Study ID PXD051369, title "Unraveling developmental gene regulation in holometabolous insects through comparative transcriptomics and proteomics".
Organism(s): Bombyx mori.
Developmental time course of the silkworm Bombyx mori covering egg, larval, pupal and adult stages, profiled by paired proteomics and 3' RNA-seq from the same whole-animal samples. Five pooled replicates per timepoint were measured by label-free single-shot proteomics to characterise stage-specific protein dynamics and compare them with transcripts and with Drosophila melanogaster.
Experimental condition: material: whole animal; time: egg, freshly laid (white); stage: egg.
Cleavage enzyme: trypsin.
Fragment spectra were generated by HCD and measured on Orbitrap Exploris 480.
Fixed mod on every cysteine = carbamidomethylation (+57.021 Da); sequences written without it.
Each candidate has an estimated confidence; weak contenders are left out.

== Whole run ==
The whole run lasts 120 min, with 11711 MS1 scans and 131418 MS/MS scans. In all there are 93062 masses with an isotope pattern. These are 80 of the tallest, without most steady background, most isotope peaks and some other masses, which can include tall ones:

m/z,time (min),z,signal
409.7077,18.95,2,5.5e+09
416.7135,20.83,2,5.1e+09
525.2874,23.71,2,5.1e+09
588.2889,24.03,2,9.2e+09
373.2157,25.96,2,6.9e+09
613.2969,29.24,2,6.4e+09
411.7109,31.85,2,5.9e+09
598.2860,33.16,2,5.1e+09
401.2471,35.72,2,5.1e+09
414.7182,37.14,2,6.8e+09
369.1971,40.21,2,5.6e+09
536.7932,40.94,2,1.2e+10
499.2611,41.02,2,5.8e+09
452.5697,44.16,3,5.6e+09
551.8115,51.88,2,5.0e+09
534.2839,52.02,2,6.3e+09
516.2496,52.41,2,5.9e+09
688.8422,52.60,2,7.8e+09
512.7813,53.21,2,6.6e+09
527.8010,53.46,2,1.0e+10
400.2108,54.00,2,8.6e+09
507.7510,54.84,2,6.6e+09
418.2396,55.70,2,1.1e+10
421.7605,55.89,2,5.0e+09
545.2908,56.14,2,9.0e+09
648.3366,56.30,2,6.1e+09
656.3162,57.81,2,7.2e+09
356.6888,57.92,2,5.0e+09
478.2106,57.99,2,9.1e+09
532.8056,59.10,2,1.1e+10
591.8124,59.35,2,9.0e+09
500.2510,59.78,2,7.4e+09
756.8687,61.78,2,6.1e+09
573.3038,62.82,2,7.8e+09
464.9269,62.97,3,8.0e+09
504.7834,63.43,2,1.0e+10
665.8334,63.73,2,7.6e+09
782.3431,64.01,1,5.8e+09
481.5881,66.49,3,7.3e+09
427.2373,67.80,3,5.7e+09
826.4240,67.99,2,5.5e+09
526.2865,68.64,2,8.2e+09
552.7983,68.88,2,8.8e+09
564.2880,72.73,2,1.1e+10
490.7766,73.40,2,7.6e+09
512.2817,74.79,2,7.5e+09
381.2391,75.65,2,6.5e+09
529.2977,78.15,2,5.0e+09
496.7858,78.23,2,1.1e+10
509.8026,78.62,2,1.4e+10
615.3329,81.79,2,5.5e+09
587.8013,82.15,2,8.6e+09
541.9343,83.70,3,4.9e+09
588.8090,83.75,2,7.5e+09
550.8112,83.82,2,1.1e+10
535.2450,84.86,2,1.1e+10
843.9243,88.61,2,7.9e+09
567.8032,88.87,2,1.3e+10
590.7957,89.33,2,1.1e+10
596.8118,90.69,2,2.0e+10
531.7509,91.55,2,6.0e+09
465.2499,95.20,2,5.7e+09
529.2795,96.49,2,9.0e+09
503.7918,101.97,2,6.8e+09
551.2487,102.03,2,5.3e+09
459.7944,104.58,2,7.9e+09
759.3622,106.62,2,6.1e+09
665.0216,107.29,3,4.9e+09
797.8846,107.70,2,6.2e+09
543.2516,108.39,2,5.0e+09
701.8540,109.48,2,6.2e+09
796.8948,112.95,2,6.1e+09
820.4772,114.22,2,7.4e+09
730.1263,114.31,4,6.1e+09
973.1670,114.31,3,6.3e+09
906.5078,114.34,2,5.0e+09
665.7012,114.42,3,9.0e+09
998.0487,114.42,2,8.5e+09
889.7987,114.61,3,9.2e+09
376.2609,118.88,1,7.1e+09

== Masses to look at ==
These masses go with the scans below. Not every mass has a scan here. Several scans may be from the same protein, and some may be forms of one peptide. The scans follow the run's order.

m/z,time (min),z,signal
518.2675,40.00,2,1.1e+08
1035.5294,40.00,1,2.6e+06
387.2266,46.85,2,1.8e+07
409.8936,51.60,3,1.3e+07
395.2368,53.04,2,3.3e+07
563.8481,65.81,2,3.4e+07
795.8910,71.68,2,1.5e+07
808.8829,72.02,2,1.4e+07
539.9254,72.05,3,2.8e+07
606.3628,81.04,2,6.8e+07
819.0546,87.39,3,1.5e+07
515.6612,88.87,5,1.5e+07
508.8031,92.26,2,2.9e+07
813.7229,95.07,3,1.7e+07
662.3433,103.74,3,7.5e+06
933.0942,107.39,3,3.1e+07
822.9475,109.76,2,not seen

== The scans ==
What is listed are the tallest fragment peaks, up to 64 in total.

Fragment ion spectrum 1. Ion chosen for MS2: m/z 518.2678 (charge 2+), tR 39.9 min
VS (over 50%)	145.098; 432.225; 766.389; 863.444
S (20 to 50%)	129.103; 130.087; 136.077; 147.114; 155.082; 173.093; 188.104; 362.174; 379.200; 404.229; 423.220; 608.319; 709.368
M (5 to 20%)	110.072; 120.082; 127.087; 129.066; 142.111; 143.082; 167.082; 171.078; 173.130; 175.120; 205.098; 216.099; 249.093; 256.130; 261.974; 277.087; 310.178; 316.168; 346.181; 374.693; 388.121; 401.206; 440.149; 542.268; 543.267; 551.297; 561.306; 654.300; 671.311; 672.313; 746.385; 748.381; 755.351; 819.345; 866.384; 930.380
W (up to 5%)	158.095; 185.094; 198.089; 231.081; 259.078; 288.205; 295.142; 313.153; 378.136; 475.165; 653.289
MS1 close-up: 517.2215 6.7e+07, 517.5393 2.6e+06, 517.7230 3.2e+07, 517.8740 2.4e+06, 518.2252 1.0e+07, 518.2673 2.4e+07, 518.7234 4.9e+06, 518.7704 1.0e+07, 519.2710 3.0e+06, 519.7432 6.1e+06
Fragment assignments: y1 at 175.120; y4 at 404.229; y5 at 551.297; y6 at 608.319; y7 at 709.368; y8 at 766.389; y9 at 863.444; y9(2+) at 432.225; b2 at 173.093; y1-17 at 158.095; y7-18(2+) at 346.181; y8-18 at 748.381; y8-18(2+) at 374.693; y9-18(2+) at 423.220; b2-18 at 155.082; a2 at 145.098; internal AA at 143.082; internal GTG-18 at 198.089; internal GF at 205.098; internal GTG at 216.099; internal PGT at 256.130; internal PGTG at 313.153; immonium F at 120.082
Interpretation: TAPGTGFSAAR
Match confidence: very strong
From: Lysosome-associated membrane glycoprotein 5 (A0A8R2QUK7)

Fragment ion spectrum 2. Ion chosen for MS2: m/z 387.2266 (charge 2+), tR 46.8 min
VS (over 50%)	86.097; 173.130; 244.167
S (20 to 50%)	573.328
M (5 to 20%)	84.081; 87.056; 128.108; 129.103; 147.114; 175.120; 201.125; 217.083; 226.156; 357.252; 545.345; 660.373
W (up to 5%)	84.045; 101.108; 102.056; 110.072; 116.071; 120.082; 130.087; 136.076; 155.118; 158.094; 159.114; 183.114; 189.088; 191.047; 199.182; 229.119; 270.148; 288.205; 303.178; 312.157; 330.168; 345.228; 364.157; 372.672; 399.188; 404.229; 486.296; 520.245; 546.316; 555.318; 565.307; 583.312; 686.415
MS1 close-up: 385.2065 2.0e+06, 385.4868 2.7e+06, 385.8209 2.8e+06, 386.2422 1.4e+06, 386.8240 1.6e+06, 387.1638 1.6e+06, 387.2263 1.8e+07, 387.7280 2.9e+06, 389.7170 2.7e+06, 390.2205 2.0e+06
Fragment assignments: y1 at 147.114; y2 at 244.167; y3 at 357.252; y4 at 486.296; y5 at 573.328; y6 at 686.415; b2 at 201.125; y1-18 at 129.103; y1-17 at 130.087; y2-18 at 226.156; y5-18 at 555.318; b2-18 at 183.114; b3-18 at 270.148; b4-18 at 399.188; a2 at 173.130; internal SE-28 at 189.088; internal SE at 217.083; internal LSE-18 at 312.157; internal LSE at 330.168; immonium E-18 at 84.045; immonium K-17 at 84.081; immonium L/I at 86.097; immonium K at 101.108; immonium E at 102.056
Interpretation: SLSELPK
Match confidence: very strong
From: Uncharacterized protein (A0A8R2C9S3)

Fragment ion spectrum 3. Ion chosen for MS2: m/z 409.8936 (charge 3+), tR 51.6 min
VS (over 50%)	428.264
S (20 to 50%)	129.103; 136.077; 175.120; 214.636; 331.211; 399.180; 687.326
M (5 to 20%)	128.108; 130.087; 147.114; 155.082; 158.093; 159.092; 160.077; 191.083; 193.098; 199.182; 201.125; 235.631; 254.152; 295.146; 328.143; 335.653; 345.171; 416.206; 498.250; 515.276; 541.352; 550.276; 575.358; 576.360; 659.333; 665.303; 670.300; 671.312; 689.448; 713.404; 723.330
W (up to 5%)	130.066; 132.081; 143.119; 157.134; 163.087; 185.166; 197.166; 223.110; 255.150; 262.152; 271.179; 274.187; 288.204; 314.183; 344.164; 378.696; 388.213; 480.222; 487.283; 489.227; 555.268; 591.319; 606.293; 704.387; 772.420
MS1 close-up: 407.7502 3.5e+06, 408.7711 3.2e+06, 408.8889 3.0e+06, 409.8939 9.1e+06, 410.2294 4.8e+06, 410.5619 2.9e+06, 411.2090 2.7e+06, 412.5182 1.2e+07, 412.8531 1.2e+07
Fragment assignments: no assignments
Interpretation: unidentified

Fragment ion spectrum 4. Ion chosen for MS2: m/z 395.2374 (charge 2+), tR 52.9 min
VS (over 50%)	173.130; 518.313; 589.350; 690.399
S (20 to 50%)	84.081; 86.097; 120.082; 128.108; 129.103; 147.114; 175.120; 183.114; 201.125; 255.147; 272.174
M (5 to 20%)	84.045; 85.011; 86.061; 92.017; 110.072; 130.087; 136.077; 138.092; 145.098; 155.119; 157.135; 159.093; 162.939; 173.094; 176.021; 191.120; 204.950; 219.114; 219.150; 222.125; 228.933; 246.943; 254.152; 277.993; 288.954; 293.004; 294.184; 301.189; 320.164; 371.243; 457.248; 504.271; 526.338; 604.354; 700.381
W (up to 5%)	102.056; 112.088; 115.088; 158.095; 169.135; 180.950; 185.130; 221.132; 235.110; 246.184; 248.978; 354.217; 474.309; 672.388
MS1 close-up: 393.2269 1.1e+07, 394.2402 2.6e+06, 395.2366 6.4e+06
Fragment assignments: y1 at 175.120; y2 at 272.174; y3 at 371.243; y4 at 518.313; y5 at 589.350; y6 at 690.399; b2 at 201.125; y1-17 at 158.095; y2-17 at 255.147; y3-17 at 354.217; y6-18 at 672.388; b2-18 at 183.114; b3-18 at 254.152; a2 at 173.130; internal TA-28 at 145.098; internal TA at 173.094; internal AF-28 at 191.120; internal AF at 219.114; internal TAF at 320.164; immonium R-17 at 112.088; immonium F at 120.082
Interpretation: VTAFVPR
Match confidence: very strong
From: Small ribosomal subunit protein uS12 (S23, Q66SV4)

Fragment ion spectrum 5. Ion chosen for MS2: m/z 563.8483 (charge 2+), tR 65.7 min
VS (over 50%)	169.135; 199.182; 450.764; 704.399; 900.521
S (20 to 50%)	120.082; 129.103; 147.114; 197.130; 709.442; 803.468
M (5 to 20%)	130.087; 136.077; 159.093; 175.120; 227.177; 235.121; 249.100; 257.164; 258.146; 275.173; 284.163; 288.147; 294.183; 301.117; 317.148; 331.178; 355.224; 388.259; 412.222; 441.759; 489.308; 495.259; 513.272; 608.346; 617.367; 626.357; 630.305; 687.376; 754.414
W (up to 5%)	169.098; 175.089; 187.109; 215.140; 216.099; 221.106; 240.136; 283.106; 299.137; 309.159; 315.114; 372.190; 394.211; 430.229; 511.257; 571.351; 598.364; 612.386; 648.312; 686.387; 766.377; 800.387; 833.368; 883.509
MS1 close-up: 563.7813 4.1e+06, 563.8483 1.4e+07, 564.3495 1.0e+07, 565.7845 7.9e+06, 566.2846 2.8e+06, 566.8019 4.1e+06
Fragment assignments: y1 at 147.114; y2 at 275.173; y3 at 388.259; y4 at 489.308; y5 at 617.367; y6 at 704.399; y7 at 803.468; y8 at 900.521; y8(2+) at 450.764; b2 at 227.177; y1-18 at 129.103; y1-17 at 130.087; y2-18 at 257.164; y2-17 at 258.146; y6-18 at 686.387; y6-17 at 687.376; y8-18(2+) at 441.759; a2 at 199.182; internal VS-18 at 169.098; internal PV-28 at 169.135; internal VS at 187.109; internal PV at 197.130; internal TL at 215.140; internal SQ at 216.099; internal PVS at 284.163; internal SQT-18 at 299.137; internal SQT at 317.148; internal PVSQ at 412.222; internal PVSQT at 513.272; internal PVSQTL at 626.357
Interpretation: LLPVSQTLQK
Match confidence: very strong
From: Uncharacterized protein (A0A8R2C9S3)

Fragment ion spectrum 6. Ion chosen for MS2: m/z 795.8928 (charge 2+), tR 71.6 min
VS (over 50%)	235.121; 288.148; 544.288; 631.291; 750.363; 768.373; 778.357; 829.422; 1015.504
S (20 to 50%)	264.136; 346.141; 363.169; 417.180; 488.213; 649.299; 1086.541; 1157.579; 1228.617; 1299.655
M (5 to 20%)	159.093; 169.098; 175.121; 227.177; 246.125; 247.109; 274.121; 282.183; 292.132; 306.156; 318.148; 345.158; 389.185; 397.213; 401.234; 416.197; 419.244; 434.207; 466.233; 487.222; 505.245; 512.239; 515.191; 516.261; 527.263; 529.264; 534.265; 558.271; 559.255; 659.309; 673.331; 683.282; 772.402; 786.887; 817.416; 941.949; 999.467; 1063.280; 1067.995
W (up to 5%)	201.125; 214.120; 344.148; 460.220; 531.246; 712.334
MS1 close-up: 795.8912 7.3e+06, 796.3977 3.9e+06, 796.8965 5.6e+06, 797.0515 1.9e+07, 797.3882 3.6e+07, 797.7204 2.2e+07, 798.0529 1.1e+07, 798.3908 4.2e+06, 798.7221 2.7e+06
Fragment assignments: y1 at 175.121; y6 at 544.288; y7 at 673.331; y8 at 772.402; y9 at 829.422; y10 at 1015.504; y11 at 1086.541; y12 at 1157.579; y13 at 1228.617; y14 at 1299.655; b2 at 292.132; b3 at 363.169; b4 at 434.207; b5 at 505.245; y6-17 at 527.263; b2-18 at 274.121; b3-18 at 345.158; b3-17 at 346.141; b4-18 at 416.197; b4-17 at 417.180; b5-17 at 488.213; b6-18 at 558.271; b6-17 at 559.255; a2 at 264.136; precursor-18(2+) at 786.887; internal AAA at 214.120; immonium W at 159.093
Interpretation: QYAAAAWGVEPGAGSR
Match confidence: very strong
From: Uncharacterized protein (A0A8R2C9S3)

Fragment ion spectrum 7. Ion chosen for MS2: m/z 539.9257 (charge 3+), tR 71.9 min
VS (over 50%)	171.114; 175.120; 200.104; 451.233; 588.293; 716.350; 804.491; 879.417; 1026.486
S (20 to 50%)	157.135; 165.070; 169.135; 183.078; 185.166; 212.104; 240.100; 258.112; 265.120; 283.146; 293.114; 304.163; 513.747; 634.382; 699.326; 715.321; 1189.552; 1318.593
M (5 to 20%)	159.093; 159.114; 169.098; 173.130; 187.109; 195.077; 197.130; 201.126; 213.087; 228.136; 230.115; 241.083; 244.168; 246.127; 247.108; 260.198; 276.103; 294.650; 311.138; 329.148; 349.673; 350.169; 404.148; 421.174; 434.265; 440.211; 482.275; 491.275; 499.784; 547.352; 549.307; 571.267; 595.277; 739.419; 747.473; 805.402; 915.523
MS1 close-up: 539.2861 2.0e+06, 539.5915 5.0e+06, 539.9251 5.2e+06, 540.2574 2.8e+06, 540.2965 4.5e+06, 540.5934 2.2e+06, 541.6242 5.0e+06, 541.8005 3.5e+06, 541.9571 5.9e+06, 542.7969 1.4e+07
Fragment assignments: y1 at 175.120; y2 at 304.163; y3 at 451.233; y4 at 588.293; y4(2+) at 294.650; y5 at 716.350; y6 at 879.417; y6(2+) at 440.211; y7 at 1026.486; y7(2+) at 513.747; y8 at 1189.552; y8(2+) at 595.277; y9 at 1318.593; b2 at 171.114; y4-17 at 571.267; y5-17 at 699.326; y5-18(2+) at 349.673; y5-17(2+) at 350.169; y10-17(2+) at 715.321; internal AQ at 200.104; internal QE-28 at 230.115; internal QE-18 at 240.100; internal QE at 258.112; internal EY-28 at 265.120; internal EY at 293.114; internal AQE-18 at 311.138; internal AQE at 329.148; internal QEY at 421.174
Interpretation: VAQEYFYQHFER with an M+1 precursor
Match confidence: very strong
From: Uncharacterized protein (A0A8R2C9S3)

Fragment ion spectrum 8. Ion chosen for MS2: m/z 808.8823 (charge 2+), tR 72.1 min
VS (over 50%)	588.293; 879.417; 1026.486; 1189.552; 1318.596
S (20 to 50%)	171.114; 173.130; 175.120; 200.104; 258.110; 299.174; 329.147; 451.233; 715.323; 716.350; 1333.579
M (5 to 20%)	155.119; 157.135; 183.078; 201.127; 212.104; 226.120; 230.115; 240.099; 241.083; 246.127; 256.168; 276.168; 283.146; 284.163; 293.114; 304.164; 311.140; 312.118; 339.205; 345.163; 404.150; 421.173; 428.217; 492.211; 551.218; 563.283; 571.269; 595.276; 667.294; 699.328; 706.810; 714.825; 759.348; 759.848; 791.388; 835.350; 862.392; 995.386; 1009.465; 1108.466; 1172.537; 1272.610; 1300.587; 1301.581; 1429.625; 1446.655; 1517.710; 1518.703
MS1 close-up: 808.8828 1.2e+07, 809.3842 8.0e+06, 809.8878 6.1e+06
Fragment assignments: y1 at 175.120; y2 at 304.164; y3 at 451.233; y4 at 588.293; y5 at 716.350; y6 at 879.417; y7 at 1026.486; y8 at 1189.552; y8(2+) at 595.276; y9 at 1318.596; y10 at 1446.655; y11(2+) at 759.348; b2 at 171.114; b3 at 299.174; b4 at 428.217; y4-17 at 571.269; y5-17 at 699.328; y6-17 at 862.392; y7-17 at 1009.465; y9-18 at 1300.587; y10-17 at 1429.625; y10-18(2+) at 714.825; y10-17(2+) at 715.323; internal AQ at 200.104; internal QE-28 at 230.115; internal QE-18 at 240.099; internal QE at 258.110; internal YF-28 at 283.146; internal EY at 293.114; internal YF at 311.140; internal AQE at 329.147; internal QEY at 421.173; internal AQEY at 492.211; y11(2+) iso1 at 759.848; y9-18 iso1 at 1301.581
Interpretation: VAQEYFYQHFER
Match confidence: very strong
From: Uncharacterized protein (A0A8R2C9S3)

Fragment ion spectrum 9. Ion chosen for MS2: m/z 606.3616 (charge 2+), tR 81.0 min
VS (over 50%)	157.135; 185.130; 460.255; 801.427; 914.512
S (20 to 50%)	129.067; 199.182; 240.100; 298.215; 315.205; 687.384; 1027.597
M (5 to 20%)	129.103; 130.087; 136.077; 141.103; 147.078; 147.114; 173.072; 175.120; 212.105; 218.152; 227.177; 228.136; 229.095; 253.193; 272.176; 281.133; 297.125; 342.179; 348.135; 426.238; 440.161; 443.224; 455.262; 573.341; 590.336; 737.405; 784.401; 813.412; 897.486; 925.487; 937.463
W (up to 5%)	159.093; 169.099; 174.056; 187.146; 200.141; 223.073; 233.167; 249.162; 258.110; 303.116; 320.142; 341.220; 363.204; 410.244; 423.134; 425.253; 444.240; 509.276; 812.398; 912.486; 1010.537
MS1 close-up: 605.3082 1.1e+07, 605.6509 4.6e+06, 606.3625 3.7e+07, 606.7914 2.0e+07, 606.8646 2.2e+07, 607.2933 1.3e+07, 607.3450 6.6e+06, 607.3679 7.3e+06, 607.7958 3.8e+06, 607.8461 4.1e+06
Fragment assignments: y1 at 175.120; y3 at 363.204; y4 at 460.255; y5 at 573.341; y6 at 687.384; y7 at 801.427; y8 at 914.512; y9 at 1027.597; b2 at 185.130; b3 at 298.215; y4-17 at 443.224; y7-17 at 784.401; y8-17 at 897.486; a2 at 157.135; internal LI-28 at 199.182; internal IN-28 at 200.141; internal LI at 227.177; internal IN at 228.136; internal NN at 229.095; internal IIN at 341.220; internal INN at 342.179; internal IINN at 455.262
Interpretation: ALIINNLPSTR
Match confidence: very strong
From: Uncharacterized protein (A0A8R2C9S3)

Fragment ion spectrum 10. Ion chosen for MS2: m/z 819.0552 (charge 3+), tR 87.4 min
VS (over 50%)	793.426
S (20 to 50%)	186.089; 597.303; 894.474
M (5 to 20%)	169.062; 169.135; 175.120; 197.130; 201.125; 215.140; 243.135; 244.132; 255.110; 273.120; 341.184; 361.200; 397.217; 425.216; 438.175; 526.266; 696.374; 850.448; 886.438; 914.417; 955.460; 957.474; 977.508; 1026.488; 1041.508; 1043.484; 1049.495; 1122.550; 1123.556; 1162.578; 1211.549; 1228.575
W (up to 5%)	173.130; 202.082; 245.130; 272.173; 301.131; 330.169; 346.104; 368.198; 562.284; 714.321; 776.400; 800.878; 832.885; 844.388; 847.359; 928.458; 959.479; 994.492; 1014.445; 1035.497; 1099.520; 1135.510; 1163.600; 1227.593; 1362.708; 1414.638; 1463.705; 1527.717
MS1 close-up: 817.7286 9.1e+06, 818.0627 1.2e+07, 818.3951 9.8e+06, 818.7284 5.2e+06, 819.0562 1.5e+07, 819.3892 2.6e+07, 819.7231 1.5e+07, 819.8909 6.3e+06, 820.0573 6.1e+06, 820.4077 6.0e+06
Fragment assignments: y1 at 175.120; y3 at 425.216; y4 at 526.266; y5 at 597.303; y6 at 696.374; y7 at 793.426; y7(2+) at 397.217; y8 at 894.474; y9 at 1041.508; y10 at 1227.593; y13 at 1527.717; y14(2+) at 832.885; y15(2+) at 914.417; b2 at 186.089; b3 at 273.120; b8 at 928.458; b10 at 1099.520; b11 at 1228.575; b12 at 1414.638; y7-17 at 776.400; y9-64 at 977.508; y10-64 at 1163.600; y13-64 at 1463.705; b2-17 at 169.062; b3-18 at 255.110; b4-18 at 368.198; b11-17 at 1211.549; internal PV-28 at 169.135; internal SL-28 at 173.130; internal PV at 197.130; internal SL at 201.125; internal NS at 202.082; internal LE-28 at 215.140; internal LE at 243.135; internal YH at 301.131; internal SLE at 330.169; internal HGNE at 438.175
Interpretation: ANSLELYHGNEWM[+15.9949]TPVATSYR
Match confidence: very strong
From: Lysosome-associated membrane glycoprotein 5 (A0A8R2QUK7)

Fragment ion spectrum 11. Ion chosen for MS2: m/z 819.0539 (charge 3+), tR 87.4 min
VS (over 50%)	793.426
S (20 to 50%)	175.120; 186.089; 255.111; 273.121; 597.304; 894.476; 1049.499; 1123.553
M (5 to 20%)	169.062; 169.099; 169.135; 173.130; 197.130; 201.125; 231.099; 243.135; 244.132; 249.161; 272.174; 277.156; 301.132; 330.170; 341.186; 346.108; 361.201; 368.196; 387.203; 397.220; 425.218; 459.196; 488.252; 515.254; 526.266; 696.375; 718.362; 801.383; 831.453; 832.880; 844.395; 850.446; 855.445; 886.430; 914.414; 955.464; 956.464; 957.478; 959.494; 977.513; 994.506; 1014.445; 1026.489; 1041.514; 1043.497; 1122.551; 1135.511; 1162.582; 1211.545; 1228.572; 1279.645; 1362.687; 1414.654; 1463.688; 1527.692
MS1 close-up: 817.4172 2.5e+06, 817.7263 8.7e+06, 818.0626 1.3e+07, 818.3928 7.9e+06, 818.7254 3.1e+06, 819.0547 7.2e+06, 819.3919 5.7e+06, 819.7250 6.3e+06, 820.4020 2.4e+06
The same precursor as scan 10 and at about the same time. The peaks in common include that scan's y6, y7, y7(2+), y8, y9, y13, y14(2+) and y15(2+).
Fragment assignments: y1 at 175.120; y3 at 425.218; y4 at 526.266; y5 at 597.304; y6 at 696.375; y7 at 793.426; y7(2+) at 397.220; y8 at 894.476; y9 at 1041.514; y13 at 1527.692; y14(2+) at 832.880; y15(2+) at 914.414; b2 at 186.089; b3 at 273.121; b5 at 515.254; b11 at 1228.572; b12 at 1414.654; y9-64 at 977.513; y17-18(2+) at 1026.489; b2-17 at 169.062; b3-18 at 255.111; b4-18 at 368.196; b11-17 at 1211.545; b17-18(2+) at 956.464; internal PV-28 at 169.135; internal SL-28 at 173.130; internal PV at 197.130; internal SL at 201.125; internal LE at 243.135; internal LY-28 at 249.161; internal LY at 277.156; internal YH at 301.132; internal SLE at 330.170
Interpretation: ANSLELYHGNEWM[+15.9949]TPVATSYR
Match confidence: very strong
From: Lysosome-associated membrane glycoprotein 5 (A0A8R2QUK7)

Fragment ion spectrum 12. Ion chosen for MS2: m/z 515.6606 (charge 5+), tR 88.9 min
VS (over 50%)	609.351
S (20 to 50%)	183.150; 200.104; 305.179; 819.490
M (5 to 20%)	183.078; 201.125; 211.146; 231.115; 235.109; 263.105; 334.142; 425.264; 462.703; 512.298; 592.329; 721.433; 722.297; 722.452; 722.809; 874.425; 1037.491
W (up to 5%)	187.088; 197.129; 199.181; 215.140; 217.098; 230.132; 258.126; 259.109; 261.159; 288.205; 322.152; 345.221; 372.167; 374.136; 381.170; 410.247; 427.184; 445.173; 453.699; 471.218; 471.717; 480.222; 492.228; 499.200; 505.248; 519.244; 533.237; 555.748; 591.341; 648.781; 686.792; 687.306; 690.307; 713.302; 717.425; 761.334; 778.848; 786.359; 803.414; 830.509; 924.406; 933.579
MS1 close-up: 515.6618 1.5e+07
Fragment assignments: y2 at 288.205; y3 at 425.264; y4 at 512.298; y5 at 609.351; y5(2+) at 305.179; y7 at 819.490; y7(2+) at 410.247; b2 at 200.104; b5 at 533.237; y5-18 at 591.341; y5-17 at 592.329; b2-17 at 183.078; b4-17 at 445.173; internal IP-28 at 183.150; internal IP at 211.146; internal AW-28 at 230.132; internal YA at 235.109; internal AW at 258.126; internal FD at 263.105; internal PSH at 322.152; internal FDA at 334.142; internal AWYA at 492.228
Interpretation: AQFDAWYAQHDHTAIPIPSHLR
Match confidence: strong
From: Uncharacterized protein (A0A8R2C9S3)

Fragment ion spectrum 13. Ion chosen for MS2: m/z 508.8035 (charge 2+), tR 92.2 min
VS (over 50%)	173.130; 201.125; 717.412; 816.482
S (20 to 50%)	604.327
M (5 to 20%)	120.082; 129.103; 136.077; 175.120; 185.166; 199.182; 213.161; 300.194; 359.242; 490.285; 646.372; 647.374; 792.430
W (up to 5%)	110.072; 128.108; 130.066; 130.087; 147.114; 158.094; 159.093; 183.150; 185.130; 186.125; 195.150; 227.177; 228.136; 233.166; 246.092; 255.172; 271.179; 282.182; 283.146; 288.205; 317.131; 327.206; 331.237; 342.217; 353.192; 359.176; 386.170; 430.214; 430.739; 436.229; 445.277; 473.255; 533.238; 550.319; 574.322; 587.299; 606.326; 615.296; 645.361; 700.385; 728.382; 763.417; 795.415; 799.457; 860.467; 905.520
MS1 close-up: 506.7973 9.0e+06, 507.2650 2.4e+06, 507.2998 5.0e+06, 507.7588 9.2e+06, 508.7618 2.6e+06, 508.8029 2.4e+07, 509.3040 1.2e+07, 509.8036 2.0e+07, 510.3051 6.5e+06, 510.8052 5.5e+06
Fragment assignments: y1 at 175.120; y2 at 288.205; y3 at 359.242; y4 at 490.285; y5 at 604.327; y6 at 717.412; y7 at 816.482; b2 at 201.125; b3 at 300.194; y1-17 at 158.094; y2-17 at 271.179; y3-17 at 342.217; y4-17 at 473.255; y5-17 at 587.299; y6-17 at 700.385; y7-17 at 799.457; b3-18 at 282.182; a2 at 173.130; internal AL at 185.130; internal LV-28 at 185.166; internal LV at 213.161; internal LN at 228.136; internal NM at 246.092; internal NMA at 317.131; internal VLN at 327.206; internal LNM at 359.176; internal LNMA at 430.214
Interpretation: SLVLNMALR
Match confidence: very strong
From: Uncharacterized protein (A0A8R2C9S3)
Probably co-isolated: LIFAENAIK, 2+, precursor 509.80. Ions: y1 at 147.114; b2 at 227.177; y3 at 331.237; y4 at 445.277; y5 at 574.322; y6 at 645.361; y7 at 792.430; y8 at 905.520

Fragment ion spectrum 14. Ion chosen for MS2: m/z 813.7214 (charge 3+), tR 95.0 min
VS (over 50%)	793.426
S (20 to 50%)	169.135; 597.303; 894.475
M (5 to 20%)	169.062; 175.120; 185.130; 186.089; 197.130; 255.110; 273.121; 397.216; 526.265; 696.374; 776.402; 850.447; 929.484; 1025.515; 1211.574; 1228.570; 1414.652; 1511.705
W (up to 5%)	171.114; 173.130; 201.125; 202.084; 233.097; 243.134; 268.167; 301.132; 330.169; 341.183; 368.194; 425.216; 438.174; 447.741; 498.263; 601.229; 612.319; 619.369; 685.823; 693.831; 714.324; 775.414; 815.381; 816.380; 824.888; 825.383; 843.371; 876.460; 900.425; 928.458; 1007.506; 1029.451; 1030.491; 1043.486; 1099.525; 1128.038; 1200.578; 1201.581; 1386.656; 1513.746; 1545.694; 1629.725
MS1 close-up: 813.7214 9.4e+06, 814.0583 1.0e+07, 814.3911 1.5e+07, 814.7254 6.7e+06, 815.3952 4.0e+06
Against scan 11, the neutral mass is about 16.00 Da lighter. Shared peaks include scan 11's y1, y3, y4, y5, y6, y7, y7(2+) and y8. Shifted by that mass, divided by the ion's charge: that scan's y9 to 1025.515, y13 to 1511.705, y14(2+) to 824.888.
Fragment assignments: y1 at 175.120; y3 at 425.216; y4 at 526.265; y5 at 597.303; y6 at 696.374; y7 at 793.426; y7(2+) at 397.216; y8 at 894.475; y8(2+) at 447.741; y9 at 1025.515; y13 at 1511.705; y14(2+) at 824.888; b2 at 186.089; b3 at 273.121; b8 at 928.458; b10 at 1099.525; b11 at 1228.570; b12 at 1414.652; b13 at 1545.694; y7-18 at 775.414; y7-17 at 776.402; y8-18 at 876.460; y9-18 at 1007.506; y14-17(2+) at 816.380; b2-17 at 169.062; b3-18 at 255.110; b4-18 at 368.194; b14-17 at 1629.725; a11 at 1200.578; a12 at 1386.656; internal PV-28 at 169.135; internal VA at 171.114; internal SL-28 at 173.130; internal PV at 197.130; internal SL at 201.125; internal NS at 202.084; internal MT at 233.097; internal LE at 243.134; internal PVA at 268.167; internal YH at 301.132; internal SLE at 330.169; internal HGNE at 438.174; y14(2+) iso1 at 825.383; a11 iso1 at 1201.581
Interpretation: ANSLELYHGNEWMTPVATSYR
Match confidence: very strong
From: Lysosome-associated membrane glycoprotein 5 (A0A8R2QUK7)

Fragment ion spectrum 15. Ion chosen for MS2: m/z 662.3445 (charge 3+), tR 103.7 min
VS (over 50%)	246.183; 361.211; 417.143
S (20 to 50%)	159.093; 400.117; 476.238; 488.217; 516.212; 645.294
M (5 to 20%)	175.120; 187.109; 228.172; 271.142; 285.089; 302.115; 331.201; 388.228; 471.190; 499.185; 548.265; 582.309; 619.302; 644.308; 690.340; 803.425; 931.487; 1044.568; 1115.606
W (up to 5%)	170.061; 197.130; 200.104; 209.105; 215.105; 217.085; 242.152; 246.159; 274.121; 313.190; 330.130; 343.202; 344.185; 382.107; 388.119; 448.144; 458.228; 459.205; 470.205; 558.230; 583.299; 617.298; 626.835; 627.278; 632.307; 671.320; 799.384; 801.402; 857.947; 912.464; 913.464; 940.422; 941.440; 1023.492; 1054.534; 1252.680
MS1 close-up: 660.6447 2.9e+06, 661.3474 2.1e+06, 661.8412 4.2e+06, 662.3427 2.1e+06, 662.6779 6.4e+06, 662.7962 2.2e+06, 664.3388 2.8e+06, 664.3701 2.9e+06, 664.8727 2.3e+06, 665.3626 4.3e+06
Fragment assignments: y1 at 175.120; y2 at 246.159; y4 at 388.228; y5 at 548.265; y6 at 619.302; y7 at 690.340; y8 at 803.425; y9 at 931.487; y10 at 1044.568; y11 at 1115.606; y12 at 1252.680; y12(2+) at 626.835; y15(2+) at 801.402; y16(2+) at 857.947; b3 at 271.142; b10 at 1054.534; y17-17(2+) at 913.464; b6-18 at 644.308; b6-17 at 645.294; internal AQL at 313.190
Interpretation: AAQLDYAHALQLAACAAAR
Match confidence: very strong
From: Uncharacterized protein (A0A8R2C9S3)

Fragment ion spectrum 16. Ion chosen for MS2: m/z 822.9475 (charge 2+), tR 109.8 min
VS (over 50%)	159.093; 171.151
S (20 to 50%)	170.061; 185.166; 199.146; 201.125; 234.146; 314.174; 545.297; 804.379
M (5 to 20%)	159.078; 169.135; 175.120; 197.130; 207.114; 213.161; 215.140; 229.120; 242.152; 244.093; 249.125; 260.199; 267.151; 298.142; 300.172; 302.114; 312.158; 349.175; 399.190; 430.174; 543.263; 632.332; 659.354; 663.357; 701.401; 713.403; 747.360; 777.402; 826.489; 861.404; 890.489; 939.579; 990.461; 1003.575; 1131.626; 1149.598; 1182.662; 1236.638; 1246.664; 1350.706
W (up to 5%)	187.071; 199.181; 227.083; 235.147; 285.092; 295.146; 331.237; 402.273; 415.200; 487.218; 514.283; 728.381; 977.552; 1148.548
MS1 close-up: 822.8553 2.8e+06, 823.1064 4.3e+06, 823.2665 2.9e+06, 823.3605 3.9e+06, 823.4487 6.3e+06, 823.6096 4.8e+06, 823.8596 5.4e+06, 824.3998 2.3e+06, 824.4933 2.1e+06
Fragment assignments: y2 at 260.199; y3 at 331.237; y4 at 402.273; y6 at 663.357; y7 at 777.402; y8 at 890.489; y9 at 1003.575; y10 at 1131.626; y11 at 1246.664; b2 at 213.161; y7-64 at 713.403; y8-64 at 826.489; y11-64 at 1182.662; a2 at 185.166; internal LWD at 415.200; internal WDQ at 430.174; internal LWDQ at 543.263; immonium W at 159.093
Interpretation: VLWDQLLNNM[+15.9949]AALK
Match confidence: very strong
From: Uncharacterized protein (A0A8R2C9S3)
Probably co-isolated: FFNSGDYIQAVLDR, 2+, precursor 822.91. Ions: y1 at 175.120; b2 at 295.146; y6 at 701.401; y8 at 977.552; y10 at 1149.598; y11 at 1236.638

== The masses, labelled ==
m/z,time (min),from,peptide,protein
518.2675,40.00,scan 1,TAPGTGFSAAR,Lysosome-associated membrane glycoprotein 5 (A0A8R2QUK7)
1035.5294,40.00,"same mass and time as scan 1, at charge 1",TAPGTGFSAAR,Lysosome-associated membrane glycoprotein 5 (A0A8R2QUK7)
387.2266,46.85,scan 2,SLSELPK,Uncharacterized protein (A0A8R2C9S3)
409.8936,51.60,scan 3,unassigned,-
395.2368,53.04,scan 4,VTAFVPR,S23
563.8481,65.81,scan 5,LLPVSQTLQK,Uncharacterized protein (A0A8R2C9S3)
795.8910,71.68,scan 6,QYAAAAWGVEPGAGSR,Uncharacterized protein (A0A8R2C9S3)
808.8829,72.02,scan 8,VAQEYFYQHFER,Uncharacterized protein (A0A8R2C9S3)
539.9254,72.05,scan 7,VAQEYFYQHFER with an M+1 precursor,Uncharacterized protein (A0A8R2C9S3)
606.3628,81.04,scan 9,ALIINNLPSTR,Uncharacterized protein (A0A8R2C9S3)
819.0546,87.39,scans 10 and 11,ANSLELYHGNEWM[+15.9949]TPVATSYR,Lysosome-associated membrane glycoprotein 5 (A0A8R2QUK7)
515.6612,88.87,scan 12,AQFDAWYAQHDHTAIPIPSHLR,Uncharacterized protein (A0A8R2C9S3)
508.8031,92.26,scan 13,SLVLNMALR,Uncharacterized protein (A0A8R2C9S3)
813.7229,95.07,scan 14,ANSLELYHGNEWMTPVATSYR,Lysosome-associated membrane glycoprotein 5 (A0A8R2QUK7)
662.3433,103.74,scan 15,AAQLDYAHALQLAACAAAR,Uncharacterized protein (A0A8R2C9S3)
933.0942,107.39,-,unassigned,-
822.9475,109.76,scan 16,VLWDQLLNNM[+15.9949]AALK,Uncharacterized protein (A0A8R2C9S3)

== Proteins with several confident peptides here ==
- Scans 1, 10, 11 and 14: 2 peptides of Lysosome-associated membrane glycoprotein 5 (A0A8R2QUK7). These scans cover residues 243-263 and 294-304 of its 349 residues.
- Scans 2, 5, 6, 7, 8, 9, 12, 13, 15 and 16: 9 peptides of Uncharacterized protein (A0A8R2C9S3). These scans cover residues 763-781, 785-798, 862-892, 916-926, 938-972 and 1016-1025 of its 1095 residues.